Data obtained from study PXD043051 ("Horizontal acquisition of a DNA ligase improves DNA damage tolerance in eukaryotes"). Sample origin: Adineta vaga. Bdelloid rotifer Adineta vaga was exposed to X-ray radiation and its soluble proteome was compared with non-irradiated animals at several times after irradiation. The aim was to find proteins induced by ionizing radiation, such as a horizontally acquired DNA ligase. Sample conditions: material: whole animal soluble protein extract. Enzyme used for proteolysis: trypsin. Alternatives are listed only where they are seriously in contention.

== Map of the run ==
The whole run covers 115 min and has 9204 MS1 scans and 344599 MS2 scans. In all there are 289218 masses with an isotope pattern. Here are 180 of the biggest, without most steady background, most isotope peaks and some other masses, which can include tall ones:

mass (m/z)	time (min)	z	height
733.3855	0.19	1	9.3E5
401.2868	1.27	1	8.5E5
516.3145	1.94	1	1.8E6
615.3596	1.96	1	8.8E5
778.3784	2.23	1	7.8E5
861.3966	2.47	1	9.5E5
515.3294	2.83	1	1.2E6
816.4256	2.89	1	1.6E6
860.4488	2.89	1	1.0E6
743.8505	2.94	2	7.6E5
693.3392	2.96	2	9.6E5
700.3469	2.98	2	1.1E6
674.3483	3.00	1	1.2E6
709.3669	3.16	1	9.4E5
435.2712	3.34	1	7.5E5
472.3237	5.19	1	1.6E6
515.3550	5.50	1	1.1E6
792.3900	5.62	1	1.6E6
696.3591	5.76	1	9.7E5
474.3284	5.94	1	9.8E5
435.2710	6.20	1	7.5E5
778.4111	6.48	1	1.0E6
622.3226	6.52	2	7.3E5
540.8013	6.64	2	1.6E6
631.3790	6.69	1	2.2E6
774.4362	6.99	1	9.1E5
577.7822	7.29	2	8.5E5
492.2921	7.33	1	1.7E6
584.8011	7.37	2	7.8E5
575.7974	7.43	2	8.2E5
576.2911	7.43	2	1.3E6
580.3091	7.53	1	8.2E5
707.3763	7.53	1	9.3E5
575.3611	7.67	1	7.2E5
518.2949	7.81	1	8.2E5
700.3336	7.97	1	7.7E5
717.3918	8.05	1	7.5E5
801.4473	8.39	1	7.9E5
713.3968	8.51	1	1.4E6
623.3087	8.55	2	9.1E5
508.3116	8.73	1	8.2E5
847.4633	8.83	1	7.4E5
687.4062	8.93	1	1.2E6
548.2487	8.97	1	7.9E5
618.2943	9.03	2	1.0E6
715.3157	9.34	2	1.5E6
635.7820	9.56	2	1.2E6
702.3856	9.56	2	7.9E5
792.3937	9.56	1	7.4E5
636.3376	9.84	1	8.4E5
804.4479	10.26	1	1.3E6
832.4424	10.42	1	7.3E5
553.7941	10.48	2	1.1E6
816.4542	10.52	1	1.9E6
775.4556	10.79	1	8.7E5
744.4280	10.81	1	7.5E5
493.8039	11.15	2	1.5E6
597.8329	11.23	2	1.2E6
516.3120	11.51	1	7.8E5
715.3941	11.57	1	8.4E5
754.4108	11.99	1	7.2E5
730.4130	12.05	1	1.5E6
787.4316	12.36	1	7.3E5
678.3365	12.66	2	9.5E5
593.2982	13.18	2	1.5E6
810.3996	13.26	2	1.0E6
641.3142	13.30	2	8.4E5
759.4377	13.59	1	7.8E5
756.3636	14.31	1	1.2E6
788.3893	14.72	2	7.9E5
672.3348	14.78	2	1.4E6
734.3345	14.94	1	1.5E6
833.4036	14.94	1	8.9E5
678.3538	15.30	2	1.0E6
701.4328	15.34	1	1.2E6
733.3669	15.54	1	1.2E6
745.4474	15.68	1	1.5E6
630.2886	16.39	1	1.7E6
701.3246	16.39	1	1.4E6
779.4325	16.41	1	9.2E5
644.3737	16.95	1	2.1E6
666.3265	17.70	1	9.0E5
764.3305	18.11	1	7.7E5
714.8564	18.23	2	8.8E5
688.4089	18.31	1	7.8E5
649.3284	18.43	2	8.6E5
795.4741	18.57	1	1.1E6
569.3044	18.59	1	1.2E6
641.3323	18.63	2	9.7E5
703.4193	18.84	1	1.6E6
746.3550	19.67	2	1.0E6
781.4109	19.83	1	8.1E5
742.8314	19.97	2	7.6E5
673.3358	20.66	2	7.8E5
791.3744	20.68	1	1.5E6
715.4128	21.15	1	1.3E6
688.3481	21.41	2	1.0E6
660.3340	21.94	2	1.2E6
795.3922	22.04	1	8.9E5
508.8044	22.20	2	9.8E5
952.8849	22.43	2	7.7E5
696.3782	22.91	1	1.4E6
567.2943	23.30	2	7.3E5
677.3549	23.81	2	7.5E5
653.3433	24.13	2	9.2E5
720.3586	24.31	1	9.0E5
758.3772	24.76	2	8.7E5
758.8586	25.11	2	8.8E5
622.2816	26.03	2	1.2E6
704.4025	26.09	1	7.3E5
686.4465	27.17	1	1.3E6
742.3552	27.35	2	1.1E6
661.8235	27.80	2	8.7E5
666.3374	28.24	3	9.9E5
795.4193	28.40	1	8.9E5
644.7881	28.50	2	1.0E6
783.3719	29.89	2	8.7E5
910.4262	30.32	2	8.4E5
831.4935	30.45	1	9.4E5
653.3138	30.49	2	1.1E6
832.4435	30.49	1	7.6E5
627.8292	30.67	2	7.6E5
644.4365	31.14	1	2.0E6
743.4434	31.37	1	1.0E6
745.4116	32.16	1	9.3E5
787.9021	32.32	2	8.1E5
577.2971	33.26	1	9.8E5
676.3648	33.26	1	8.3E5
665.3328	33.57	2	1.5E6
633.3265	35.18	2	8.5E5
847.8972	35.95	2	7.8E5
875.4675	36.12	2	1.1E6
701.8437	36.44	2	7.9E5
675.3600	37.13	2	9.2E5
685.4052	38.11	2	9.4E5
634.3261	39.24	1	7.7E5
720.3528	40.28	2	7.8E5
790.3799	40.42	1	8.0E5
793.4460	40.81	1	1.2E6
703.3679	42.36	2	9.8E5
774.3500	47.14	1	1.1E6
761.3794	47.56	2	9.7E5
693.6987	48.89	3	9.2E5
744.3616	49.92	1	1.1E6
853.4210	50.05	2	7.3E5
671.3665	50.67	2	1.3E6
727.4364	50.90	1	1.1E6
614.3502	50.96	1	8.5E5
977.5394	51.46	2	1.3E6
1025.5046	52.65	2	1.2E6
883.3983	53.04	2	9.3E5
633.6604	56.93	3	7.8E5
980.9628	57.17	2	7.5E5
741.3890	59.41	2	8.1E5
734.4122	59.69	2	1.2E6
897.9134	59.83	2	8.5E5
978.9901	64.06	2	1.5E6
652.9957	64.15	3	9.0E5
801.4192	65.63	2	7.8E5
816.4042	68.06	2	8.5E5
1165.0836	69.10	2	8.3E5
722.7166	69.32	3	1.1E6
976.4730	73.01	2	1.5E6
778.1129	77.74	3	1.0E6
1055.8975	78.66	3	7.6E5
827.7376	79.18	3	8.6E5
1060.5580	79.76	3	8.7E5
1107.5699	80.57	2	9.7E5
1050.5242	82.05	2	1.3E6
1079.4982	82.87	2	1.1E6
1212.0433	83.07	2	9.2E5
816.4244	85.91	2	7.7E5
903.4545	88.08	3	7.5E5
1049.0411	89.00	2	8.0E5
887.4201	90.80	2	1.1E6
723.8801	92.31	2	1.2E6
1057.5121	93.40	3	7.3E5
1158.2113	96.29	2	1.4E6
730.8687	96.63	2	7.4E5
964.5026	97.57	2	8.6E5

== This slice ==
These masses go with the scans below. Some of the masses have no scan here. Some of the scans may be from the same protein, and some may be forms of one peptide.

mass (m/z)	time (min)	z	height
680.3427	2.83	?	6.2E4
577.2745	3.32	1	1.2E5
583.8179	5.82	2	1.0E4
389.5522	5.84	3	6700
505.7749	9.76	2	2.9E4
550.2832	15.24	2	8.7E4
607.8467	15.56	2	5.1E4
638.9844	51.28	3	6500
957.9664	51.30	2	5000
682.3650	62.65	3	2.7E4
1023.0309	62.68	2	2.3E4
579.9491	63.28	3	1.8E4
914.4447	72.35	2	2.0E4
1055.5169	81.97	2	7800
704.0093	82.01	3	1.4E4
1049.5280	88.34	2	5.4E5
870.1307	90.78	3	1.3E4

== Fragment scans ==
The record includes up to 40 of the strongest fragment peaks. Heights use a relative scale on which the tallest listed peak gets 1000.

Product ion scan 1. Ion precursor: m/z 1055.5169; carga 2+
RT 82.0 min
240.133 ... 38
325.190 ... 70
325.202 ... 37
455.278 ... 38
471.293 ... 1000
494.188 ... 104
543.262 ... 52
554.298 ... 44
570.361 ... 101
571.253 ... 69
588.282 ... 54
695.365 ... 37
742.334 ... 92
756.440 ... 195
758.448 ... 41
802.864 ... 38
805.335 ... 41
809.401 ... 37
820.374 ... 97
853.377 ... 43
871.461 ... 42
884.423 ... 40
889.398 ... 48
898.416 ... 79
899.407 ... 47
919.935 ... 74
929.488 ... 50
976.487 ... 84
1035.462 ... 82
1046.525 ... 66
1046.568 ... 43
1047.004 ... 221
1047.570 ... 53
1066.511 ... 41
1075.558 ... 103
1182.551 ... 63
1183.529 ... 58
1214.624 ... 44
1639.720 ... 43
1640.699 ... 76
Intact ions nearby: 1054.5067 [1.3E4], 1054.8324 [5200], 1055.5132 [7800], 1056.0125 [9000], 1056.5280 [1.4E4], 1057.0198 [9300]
Peak labels: 325.19: b4-H2O, 471.29: y4, 570.36: y5, 571.25: b6-NH3, 588.28: b6, 756.44: y6, 820.37: b14^2, 871.46: y7, 884.42: y14^2, 898.42: b8, 919.94: y15^2, 976.49: y16^2, 1035.46: b9, 1046.53: precursor-H2O^2, 1047.00: precursor-NH3^2, 1075.56: y9, 1182.55: b10, 1639.72: b14
What it could be:
1) TGLANMYFHFGDWVPVQK (prob. 99%)
From: alpha-L-rhamnosidase (EDS130_LOCUS24843, A0A814VPC3, Adineta ricciae)

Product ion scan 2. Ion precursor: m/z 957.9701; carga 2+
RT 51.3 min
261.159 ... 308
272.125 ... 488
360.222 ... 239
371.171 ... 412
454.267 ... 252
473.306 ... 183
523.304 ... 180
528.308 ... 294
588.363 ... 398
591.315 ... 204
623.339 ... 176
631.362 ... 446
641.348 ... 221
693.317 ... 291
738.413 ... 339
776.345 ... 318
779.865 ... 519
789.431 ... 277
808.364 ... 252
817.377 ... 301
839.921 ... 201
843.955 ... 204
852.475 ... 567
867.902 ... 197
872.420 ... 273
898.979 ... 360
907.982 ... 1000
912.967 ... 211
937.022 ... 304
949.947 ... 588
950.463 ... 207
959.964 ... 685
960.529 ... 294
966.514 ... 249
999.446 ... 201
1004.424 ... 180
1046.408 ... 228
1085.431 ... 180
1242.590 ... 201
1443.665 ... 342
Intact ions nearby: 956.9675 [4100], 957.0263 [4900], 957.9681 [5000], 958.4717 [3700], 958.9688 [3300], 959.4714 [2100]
Peak labels: 261.16: y2, 360.22: y3, 454.27: b5-H2O, 473.31: y4, 852.48: y7, 966.51: y8, 1443.67: y11
What it could be:
1) LGLSTWMC(cam)NQHNIVNK (prob. 90%)
From: Sulfhydryl oxidase (EDS130_LOCUS21579, A0A813VJY0, Adineta ricciae)

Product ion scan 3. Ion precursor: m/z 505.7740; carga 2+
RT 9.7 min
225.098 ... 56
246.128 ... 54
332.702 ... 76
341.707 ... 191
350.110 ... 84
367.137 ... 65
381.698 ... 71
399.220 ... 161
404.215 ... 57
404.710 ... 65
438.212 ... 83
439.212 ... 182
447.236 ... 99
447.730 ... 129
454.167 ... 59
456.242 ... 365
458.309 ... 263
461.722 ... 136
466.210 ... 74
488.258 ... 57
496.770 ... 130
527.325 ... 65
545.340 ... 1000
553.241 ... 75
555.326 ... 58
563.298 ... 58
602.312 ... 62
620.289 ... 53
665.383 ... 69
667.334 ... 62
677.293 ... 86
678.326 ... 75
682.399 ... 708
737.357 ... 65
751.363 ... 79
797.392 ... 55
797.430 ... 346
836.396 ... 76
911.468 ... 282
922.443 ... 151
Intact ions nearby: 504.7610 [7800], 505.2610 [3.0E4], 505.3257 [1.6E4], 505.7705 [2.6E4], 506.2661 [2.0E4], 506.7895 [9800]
Peak labels: 225.10: int. HS, 332.70: y6-H2O^2, 341.71: y6^2, 367.14: int. NDH, 399.22: y7^2, 438.21: a4, 447.24: y8-H2O^2, 447.73: y8-NH3^2, 454.17: int. NDHS, 456.24: y8^2, 458.31: y4, 466.21: b4, 496.77: precursor-H2O^2, 527.33: y5-H2O, 545.34: y5, 553.24: b5, 665.38: y6-NH3, 682.40: y6, 737.36: b7, 797.43: y7, 911.47: y8
What it could be:
1) VNDHSLAVR (prob. 99%)
From: Cytochrome c oxidase subunit 5A, mitochondrial (B3G4T6, Adineta vaga)

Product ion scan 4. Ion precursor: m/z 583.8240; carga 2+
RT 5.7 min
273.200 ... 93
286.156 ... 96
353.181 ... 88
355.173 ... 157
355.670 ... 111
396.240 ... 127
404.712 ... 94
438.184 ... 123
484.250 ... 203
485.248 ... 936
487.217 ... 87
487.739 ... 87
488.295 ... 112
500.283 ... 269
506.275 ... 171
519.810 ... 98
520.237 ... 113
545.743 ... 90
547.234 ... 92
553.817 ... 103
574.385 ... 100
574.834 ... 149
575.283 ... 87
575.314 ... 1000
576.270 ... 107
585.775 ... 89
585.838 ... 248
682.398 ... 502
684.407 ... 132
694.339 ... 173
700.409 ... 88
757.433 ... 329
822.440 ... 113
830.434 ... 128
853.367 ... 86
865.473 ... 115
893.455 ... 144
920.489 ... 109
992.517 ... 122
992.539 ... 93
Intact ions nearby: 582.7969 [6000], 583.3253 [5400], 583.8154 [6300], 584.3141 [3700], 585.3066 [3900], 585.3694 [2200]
Peak labels: 355.17: b6^2, 485.25: b4, 575.31: precursor-NH3^2, 682.40: y6, 893.46: b8, 992.52: b9
What it could be:
1) RVNDHSLAVR (prob. 90%)
From: Cytochrome c oxidase subunit 5A, mitochondrial (B3G4T6, Adineta vaga)

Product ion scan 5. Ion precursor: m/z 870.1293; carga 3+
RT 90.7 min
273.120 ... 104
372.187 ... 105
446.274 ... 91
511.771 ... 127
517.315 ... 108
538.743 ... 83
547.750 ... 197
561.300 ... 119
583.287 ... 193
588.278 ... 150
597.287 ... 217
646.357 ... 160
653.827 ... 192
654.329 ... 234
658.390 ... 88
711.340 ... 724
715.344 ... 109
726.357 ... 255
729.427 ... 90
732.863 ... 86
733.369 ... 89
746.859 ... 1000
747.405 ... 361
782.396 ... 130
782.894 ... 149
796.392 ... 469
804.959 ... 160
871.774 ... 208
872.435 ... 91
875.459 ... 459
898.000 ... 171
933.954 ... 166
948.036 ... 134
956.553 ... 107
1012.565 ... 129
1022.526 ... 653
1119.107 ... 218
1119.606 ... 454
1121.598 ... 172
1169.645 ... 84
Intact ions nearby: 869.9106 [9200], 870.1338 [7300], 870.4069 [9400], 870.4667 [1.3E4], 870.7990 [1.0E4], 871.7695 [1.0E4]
Peak labels: 273.12: b3, 372.19: b4, 715.34: b7, 729.43: y6, 796.39: b8-H2O, 804.96: y13^2, 898.00: y14^2, 1119.11: y18^2, 1119.61: y18^2 13C
What it could be:
1) SNAVSQQVWPWILQEIRPTLDK (prob. 90%)
From: Cytochrome c oxidase subunit 5A, mitochondrial (B3G4T6, Adineta vaga)

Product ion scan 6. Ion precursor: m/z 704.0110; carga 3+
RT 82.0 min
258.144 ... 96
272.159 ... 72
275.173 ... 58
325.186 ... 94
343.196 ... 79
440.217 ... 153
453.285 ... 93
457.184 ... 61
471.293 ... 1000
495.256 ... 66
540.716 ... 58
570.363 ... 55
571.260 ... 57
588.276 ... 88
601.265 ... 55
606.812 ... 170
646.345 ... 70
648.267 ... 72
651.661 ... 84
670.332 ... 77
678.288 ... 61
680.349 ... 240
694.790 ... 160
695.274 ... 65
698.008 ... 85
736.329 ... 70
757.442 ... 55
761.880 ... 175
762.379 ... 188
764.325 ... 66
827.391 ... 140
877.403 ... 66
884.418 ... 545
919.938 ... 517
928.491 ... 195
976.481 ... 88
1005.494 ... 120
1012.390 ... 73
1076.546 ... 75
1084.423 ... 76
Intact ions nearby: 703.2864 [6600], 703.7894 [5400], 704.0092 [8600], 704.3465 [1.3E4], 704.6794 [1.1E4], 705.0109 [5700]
Same neutral mass as scan 1, in a different charge state and at about the same time. The peaks in common include scan 1's b6, y4, y5, y14^2, y15^2 and y16^2.
Peak labels: 258.14: y2-NH3, 272.16: b3, 275.17: y2, 325.19: b4-H2O, 343.20: b4, 440.22: b5-NH3, 453.29: y4-H2O, 457.18: int. HFGD, 471.29: y4, 570.36: y5, 571.26: b6-NH3, 588.28: b6, 606.81: y10^2, 670.33: y17^3, 680.35: y11^2, 698.01: precursor-H2O^3, 761.88: y12^2, 762.38: y12^2 13C, 827.39: y13^2, 884.42: y14^2, 919.94: y15^2, 928.49: y8, 976.48: y16^2
What it could be:
1) TGLANMYFHFGDWVPVQK (prob. 99%)
From: alpha-L-rhamnosidase (EDS130_LOCUS24843, A0A814VPC3, Adineta ricciae)

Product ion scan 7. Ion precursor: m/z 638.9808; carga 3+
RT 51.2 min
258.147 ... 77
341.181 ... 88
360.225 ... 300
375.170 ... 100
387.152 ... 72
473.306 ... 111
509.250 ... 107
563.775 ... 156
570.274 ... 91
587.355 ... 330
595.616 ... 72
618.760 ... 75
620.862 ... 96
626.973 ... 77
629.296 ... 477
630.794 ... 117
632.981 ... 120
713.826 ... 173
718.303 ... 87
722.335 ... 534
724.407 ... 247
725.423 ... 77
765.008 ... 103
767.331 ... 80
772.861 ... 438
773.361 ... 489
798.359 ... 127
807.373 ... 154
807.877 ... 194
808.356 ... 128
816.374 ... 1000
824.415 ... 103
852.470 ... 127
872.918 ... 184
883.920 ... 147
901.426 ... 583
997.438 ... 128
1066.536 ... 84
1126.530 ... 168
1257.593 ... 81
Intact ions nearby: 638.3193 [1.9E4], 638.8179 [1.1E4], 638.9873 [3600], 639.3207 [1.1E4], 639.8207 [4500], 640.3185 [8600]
The same neutral mass as scan 2, at another charge and at about the same time. Recurring here: that scan's y3, y4 and y7.
Peak labels: 258.15: int. GLS, 360.23: y3, 375.17: int. STW, 473.31: y4, 563.78: y9^2, 587.36: y5, 629.30: y10^2, 632.98: precursor-H2O^3, 713.83: y11-NH3^2, 722.34: y11^2, 724.41: y6, 772.86: y12^2, 773.36: y12^2 13C, 807.37: y13-H2O^2, 807.88: y13-H2O^2 13C, 816.37: y13^2, 852.47: y7, 872.92: y14^2, 901.43: y15^2, 1126.53: y9, 1257.59: y10
What it could be:
1) LGLSTWMC(cam)NQHNIVNK (prob. 99%)
From: Sulfhydryl oxidase (EDS130_LOCUS21579, A0A813VJY0, Adineta ricciae)

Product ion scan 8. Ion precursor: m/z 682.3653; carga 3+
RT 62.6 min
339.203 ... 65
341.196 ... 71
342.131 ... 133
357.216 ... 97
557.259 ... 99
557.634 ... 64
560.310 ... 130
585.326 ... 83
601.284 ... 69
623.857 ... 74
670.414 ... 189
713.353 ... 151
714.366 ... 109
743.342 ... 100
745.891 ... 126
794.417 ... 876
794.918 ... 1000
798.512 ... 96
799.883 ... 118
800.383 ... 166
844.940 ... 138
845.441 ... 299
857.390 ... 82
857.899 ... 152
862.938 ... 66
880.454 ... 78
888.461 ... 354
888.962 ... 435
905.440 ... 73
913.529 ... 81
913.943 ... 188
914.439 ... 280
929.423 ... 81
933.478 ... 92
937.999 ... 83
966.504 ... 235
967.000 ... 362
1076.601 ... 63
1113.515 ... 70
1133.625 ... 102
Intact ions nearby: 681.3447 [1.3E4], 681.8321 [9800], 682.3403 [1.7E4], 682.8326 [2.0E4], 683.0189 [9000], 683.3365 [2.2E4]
Peak labels: 339.20: b4-H2O, 342.13: int. PED, 357.22: b4, 623.86: y11^2, 670.41: y6, 745.89: y13^2, 794.42: y14^2, 794.92: y14^2 13C, 798.51: y7, 844.94: y15^2, 888.46: y16^2, 888.96: y16^2 13C, 913.53: y8, 938.00: y17^2, 966.50: y18^2, 967.00: y18^2 13C, 1076.60: y9, 1133.63: y10
What it could be:
1) LGVSTPEDLGYDKPELALK (prob. 65%)
2) IGVSTPEDLGYDKPELALK (prob. 30%)
From: Cytochrome c oxidase subunit 5A, mitochondrial (B3G4T6, Adineta vaga)

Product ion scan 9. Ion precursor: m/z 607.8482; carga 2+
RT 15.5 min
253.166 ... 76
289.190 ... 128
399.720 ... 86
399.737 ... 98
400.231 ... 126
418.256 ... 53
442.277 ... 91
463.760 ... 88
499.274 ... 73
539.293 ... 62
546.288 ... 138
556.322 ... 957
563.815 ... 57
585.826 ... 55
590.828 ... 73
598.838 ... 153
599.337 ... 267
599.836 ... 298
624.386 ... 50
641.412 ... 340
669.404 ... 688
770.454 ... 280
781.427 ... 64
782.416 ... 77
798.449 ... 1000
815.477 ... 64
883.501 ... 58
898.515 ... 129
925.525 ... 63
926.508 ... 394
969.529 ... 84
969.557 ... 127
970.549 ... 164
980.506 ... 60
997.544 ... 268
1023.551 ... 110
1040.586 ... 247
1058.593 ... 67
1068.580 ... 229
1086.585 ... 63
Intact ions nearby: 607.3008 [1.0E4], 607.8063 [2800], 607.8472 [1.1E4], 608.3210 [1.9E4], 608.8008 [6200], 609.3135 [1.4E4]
Peak labels: 253.17: b2-NH3, 289.19: y3, 442.28: b4, 463.76: b8^2, 499.27: b9^2, 539.29: b5-NH3, 546.29: y5, 556.32: b5, 598.84: precursor-H2O^2, 599.34: precursor-NH3^2, 599.84: precursor-NH3^2 13C, 641.41: a6, 669.40: b6, 770.45: a7, 781.43: b7-NH3, 798.45: b7, 898.52: a8, 926.51: b8, 980.51: b9-NH3, 997.54: b9, 1040.59: y10-H2O, 1058.59: y10, 1068.58: b10
What it could be:
1) RLTANIEQAAK (prob. 99%)
From: Endonuclease/exonuclease/phosphatase domain-containing protein (EDS130_LOCUS9680, A0A816DI17, Adineta ricciae)

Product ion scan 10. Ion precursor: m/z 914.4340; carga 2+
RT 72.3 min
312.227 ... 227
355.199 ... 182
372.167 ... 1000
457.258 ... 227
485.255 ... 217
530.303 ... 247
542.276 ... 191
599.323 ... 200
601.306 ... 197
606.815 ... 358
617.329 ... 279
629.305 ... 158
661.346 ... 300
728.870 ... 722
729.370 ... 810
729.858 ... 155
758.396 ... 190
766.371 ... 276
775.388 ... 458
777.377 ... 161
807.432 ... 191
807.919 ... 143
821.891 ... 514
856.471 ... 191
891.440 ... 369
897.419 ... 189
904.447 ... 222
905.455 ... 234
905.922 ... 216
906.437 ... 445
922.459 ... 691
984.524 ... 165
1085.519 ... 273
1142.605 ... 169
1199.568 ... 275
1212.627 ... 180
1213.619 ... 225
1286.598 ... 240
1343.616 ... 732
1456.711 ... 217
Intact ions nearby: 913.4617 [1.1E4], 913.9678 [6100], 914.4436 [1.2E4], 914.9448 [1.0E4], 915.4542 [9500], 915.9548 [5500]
Peak labels: 372.17: b3, 457.26: a4, 485.26: b4, 530.30: y4, 542.28: b5, 601.31: a6, 629.31: b6, 661.35: y5, 775.39: y6, 821.89: y13^2, 905.92: precursor-NH3^2, 922.46: y7, 1085.52: y8, 1199.57: y9, 1286.60: y10, 1343.62: y11, 1456.71: y12
What it could be:
1) GQWIGSNYFNMNQLR (prob. 99%)
From: alpha-L-rhamnosidase (EDS130_LOCUS24843, A0A814VPC3, Adineta ricciae)

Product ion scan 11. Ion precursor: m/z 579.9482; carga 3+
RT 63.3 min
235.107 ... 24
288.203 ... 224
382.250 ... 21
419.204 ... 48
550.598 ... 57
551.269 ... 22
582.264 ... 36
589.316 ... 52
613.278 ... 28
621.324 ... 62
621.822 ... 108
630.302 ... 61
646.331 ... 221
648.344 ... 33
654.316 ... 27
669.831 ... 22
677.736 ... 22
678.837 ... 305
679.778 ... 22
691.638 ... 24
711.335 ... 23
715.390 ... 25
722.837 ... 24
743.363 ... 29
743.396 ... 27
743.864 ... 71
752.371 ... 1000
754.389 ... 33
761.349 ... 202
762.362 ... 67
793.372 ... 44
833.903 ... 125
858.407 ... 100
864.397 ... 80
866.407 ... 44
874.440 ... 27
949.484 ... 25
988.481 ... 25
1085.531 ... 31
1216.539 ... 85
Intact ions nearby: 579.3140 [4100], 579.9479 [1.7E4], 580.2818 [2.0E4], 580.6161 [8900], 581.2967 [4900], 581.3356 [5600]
Peak labels: 235.11: b2, 288.20: y2, 419.20: int. FDR, 582.26: int. YFDR, 589.32: y4, 621.32: y10^2, 646.33: y5, 669.83: y11-H2O^2, 678.84: y11^2, 743.36: y12-H2O^2, 743.86: y12-NH3^2, 752.37: y12^2, 761.35: y6, 833.90: y13^2, 864.40: b7, 874.44: y7, 988.48: y8, 1085.53: y9
What it could be:
1) AYFDRPNIDGWDIR (prob. 99%)
From: Cytochrome c oxidase subunit 5A, mitochondrial (B3G4T6, Adineta vaga)

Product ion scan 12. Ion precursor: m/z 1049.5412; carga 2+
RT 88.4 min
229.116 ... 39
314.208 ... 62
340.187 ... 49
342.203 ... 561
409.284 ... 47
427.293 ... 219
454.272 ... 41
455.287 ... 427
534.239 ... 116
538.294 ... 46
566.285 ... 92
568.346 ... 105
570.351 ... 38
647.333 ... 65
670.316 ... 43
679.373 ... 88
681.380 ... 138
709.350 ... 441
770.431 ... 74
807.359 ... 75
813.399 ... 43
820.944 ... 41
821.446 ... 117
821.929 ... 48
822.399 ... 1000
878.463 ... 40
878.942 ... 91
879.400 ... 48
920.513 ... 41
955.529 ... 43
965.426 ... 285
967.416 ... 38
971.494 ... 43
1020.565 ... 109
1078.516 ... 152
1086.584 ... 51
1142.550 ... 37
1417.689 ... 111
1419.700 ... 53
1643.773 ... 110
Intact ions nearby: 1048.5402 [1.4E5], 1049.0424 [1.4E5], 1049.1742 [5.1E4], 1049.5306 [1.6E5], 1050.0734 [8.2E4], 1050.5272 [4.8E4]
Peak labels: 229.12: b2, 314.21: a3, 340.19: int. IPE, 342.20: b3, 427.29: a4, 455.29: b4, 534.24: y4, 566.29: int. PEPEI, 647.33: y5, 681.38: b6, 709.35: y12^2, 807.36: y6, 813.40: y14-H2O^2, 822.40: y14^2, 878.94: y15^2, 965.43: y8, 1020.57: b9, 1078.52: y9, 1417.69: y12, 1643.77: y14
What it could be:
1) LDLIPEPEIISAC(cam)LQAC(cam)R (prob. 99%)
From: Cytochrome c oxidase subunit 5A, mitochondrial (B3G4T6, Adineta vaga)

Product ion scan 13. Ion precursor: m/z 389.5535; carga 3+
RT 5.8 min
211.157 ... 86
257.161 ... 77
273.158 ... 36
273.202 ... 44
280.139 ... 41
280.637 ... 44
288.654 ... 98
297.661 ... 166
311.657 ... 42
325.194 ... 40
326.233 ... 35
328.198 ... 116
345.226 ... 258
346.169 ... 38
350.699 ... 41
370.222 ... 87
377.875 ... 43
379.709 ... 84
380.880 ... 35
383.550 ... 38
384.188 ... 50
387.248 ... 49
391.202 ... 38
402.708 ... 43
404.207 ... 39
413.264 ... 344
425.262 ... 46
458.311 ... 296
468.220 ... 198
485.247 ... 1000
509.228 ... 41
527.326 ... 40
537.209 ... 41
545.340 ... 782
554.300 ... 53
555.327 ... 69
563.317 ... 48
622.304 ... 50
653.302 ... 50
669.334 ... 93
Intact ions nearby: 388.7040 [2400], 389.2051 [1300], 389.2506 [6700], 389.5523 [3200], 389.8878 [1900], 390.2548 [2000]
Compared with scan 3, this peptide measures about 156.11 Da heavier. Recurring here: that scan's y4 and y5. Moved by the same mass: that scan's b4 to 622.30 (b5 here).
Peak labels: 257.16: y2-NH3, 311.66: b5^2, 328.20: y3-NH3, 345.23: y3, 346.17: b6-H2O^2, 370.22: b3, 383.55: precursor-H2O^3, 402.71: b7-H2O^2, 458.31: y4, 468.22: b4-NH3, 485.25: b4, 527.33: y5-H2O, 545.34: y5, 622.30: b5
What it could be:
1) RVNDHSLAVR (prob. 99%)
From: Cytochrome c oxidase subunit 5A, mitochondrial (B3G4T6, Adineta vaga)

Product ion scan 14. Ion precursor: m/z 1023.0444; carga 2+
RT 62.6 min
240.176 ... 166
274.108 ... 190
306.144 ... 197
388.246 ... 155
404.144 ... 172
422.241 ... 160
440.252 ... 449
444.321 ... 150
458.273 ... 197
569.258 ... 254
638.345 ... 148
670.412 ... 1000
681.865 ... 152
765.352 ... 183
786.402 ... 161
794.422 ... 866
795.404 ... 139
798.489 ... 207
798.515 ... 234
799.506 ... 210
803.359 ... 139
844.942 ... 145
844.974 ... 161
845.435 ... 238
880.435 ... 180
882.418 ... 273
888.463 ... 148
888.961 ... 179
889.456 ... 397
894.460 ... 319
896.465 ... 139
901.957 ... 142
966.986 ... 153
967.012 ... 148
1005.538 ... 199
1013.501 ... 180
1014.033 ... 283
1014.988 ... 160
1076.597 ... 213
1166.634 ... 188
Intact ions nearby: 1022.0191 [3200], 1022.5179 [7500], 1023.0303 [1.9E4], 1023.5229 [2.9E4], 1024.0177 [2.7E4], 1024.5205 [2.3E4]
Peak labels: 440.25: b5-H2O, 444.32: y4, 670.41: y6, 794.42: y14^2, 798.52: y7, 844.94: y15^2, 888.46: y16^2, 888.96: y16^2 13C, 894.46: b9-H2O, 1014.03: precursor-H2O^2, 1076.60: y9
What it could be:
1) LGVSTPEDLGYDKPELALK (prob. 60%)
2) IGVSTPEDLGYDKPELALK (prob. 30%)
From: Cytochrome c oxidase subunit 5A, mitochondrial (B3G4T6, Adineta vaga)

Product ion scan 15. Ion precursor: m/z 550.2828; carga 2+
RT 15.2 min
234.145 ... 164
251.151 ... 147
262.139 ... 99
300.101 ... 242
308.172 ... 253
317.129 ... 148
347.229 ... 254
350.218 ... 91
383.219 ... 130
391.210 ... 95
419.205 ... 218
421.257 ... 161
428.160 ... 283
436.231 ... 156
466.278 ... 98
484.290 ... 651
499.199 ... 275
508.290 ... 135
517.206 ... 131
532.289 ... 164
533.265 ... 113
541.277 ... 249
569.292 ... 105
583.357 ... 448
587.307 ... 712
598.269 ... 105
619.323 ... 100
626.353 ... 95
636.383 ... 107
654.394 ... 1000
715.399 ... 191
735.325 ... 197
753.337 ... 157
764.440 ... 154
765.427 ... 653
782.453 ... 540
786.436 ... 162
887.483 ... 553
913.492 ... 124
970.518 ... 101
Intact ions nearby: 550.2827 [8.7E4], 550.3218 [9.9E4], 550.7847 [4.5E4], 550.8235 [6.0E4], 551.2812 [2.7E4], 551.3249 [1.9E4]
Peak labels: 234.15: y2, 251.15: int. HI, 300.10: b3-H2O, 308.17: int. AVH, 317.13: int. GMQ, 347.23: y3, 350.22: int. VHI, 383.22: y7-NH3^2, 421.26: int. AVHI, 428.16: b4-H2O, 436.23: int. QAVH, 466.28: y4-H2O, 484.29: y4, 499.20: b5-H2O, 517.21: b5, 541.28: precursor-H2O^2, 583.36: y5, 598.27: b6-H2O, 636.38: y6-H2O, 654.39: y6, 735.33: b7-H2O, 753.34: b7, 764.44: y7-H2O, 765.43: y7-NH3, 782.45: y7, 913.49: y8, 970.52: y9
What it could be:
1) T(fo)GMQAVHISK (prob. 65%)
2) (fo)-TGMQAVHISK (prob. 25%)
From: Endonuclease/exonuclease/phosphatase domain-containing protein (EDS130_LOCUS9680, A0A816DI17, Adineta ricciae)

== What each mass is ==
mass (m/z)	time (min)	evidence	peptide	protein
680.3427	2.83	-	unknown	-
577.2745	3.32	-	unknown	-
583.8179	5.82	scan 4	RVNDHSLAVR	Cytochrome c oxidase subunit 5A, mitochondrial (B3G4T6)
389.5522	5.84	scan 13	RVNDHSLAVR	Cytochrome c oxidase subunit 5A, mitochondrial (B3G4T6)
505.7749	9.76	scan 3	VNDHSLAVR	Cytochrome c oxidase subunit 5A, mitochondrial (B3G4T6)
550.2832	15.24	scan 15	T(fo)GMQAVHISK (site uncertain)	Endonuclease/exonuclease/phosphatase domain-containing protein (A0A816DI17)
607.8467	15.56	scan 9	RLTANIEQAAK	Endonuclease/exonuclease/phosphatase domain-containing protein (A0A816DI17)
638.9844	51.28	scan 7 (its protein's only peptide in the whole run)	LGLSTWMC(cam)NQHNIVNK	Sulfhydryl oxidase (A0A813VJY0) (rests on one peptide)
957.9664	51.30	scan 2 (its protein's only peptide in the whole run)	LGLSTWMC(cam)NQHNIVNK	Sulfhydryl oxidase (A0A813VJY0) (rests on one peptide)
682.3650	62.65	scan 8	LGVSTPEDLGYDKPELALK (I or L uncertain)	Cytochrome c oxidase subunit 5A, mitochondrial (B3G4T6)
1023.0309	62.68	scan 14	LGVSTPEDLGYDKPELALK (I or L uncertain)	Cytochrome c oxidase subunit 5A, mitochondrial (B3G4T6)
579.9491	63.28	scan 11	AYFDRPNIDGWDIR	Cytochrome c oxidase subunit 5A, mitochondrial (B3G4T6)
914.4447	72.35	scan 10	GQWIGSNYFNMNQLR	alpha-L-rhamnosidase (A0A814VPC3)
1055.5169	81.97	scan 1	TGLANMYFHFGDWVPVQK	alpha-L-rhamnosidase (A0A814VPC3)
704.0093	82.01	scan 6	TGLANMYFHFGDWVPVQK	alpha-L-rhamnosidase (A0A814VPC3)
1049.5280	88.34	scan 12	LDLIPEPEIISAC(cam)LQAC(cam)R	Cytochrome c oxidase subunit 5A, mitochondrial (B3G4T6)
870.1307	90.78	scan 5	SNAVSQQVWPWILQEIRPTLDK	Cytochrome c oxidase subunit 5A, mitochondrial (B3G4T6)

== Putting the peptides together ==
- Scans 1, 6 and 10: 2 peptides of alpha-L-rhamnosidase (EDS130_LOCUS24843, A0A814VPC3, Adineta ricciae). These scans cover residues 113-127 and 604-621 of its 931 residues.
- Scans 3, 4, 5, 8, 11, 12, 13 and 14: 6 peptides of Cytochrome c oxidase subunit 5A, mitochondrial (B3G4T6, Adineta vaga). These scans cover residues 51-64, 73-100 and 109-149 of its 154 residues.
- Scans 9 and 15: 2 peptides of Endonuclease/exonuclease/phosphatase domain-containing protein (EDS130_LOCUS9680, A0A816DI17, Adineta ricciae). These scans cover residues 90-100 and 255-264 of its 616 residues.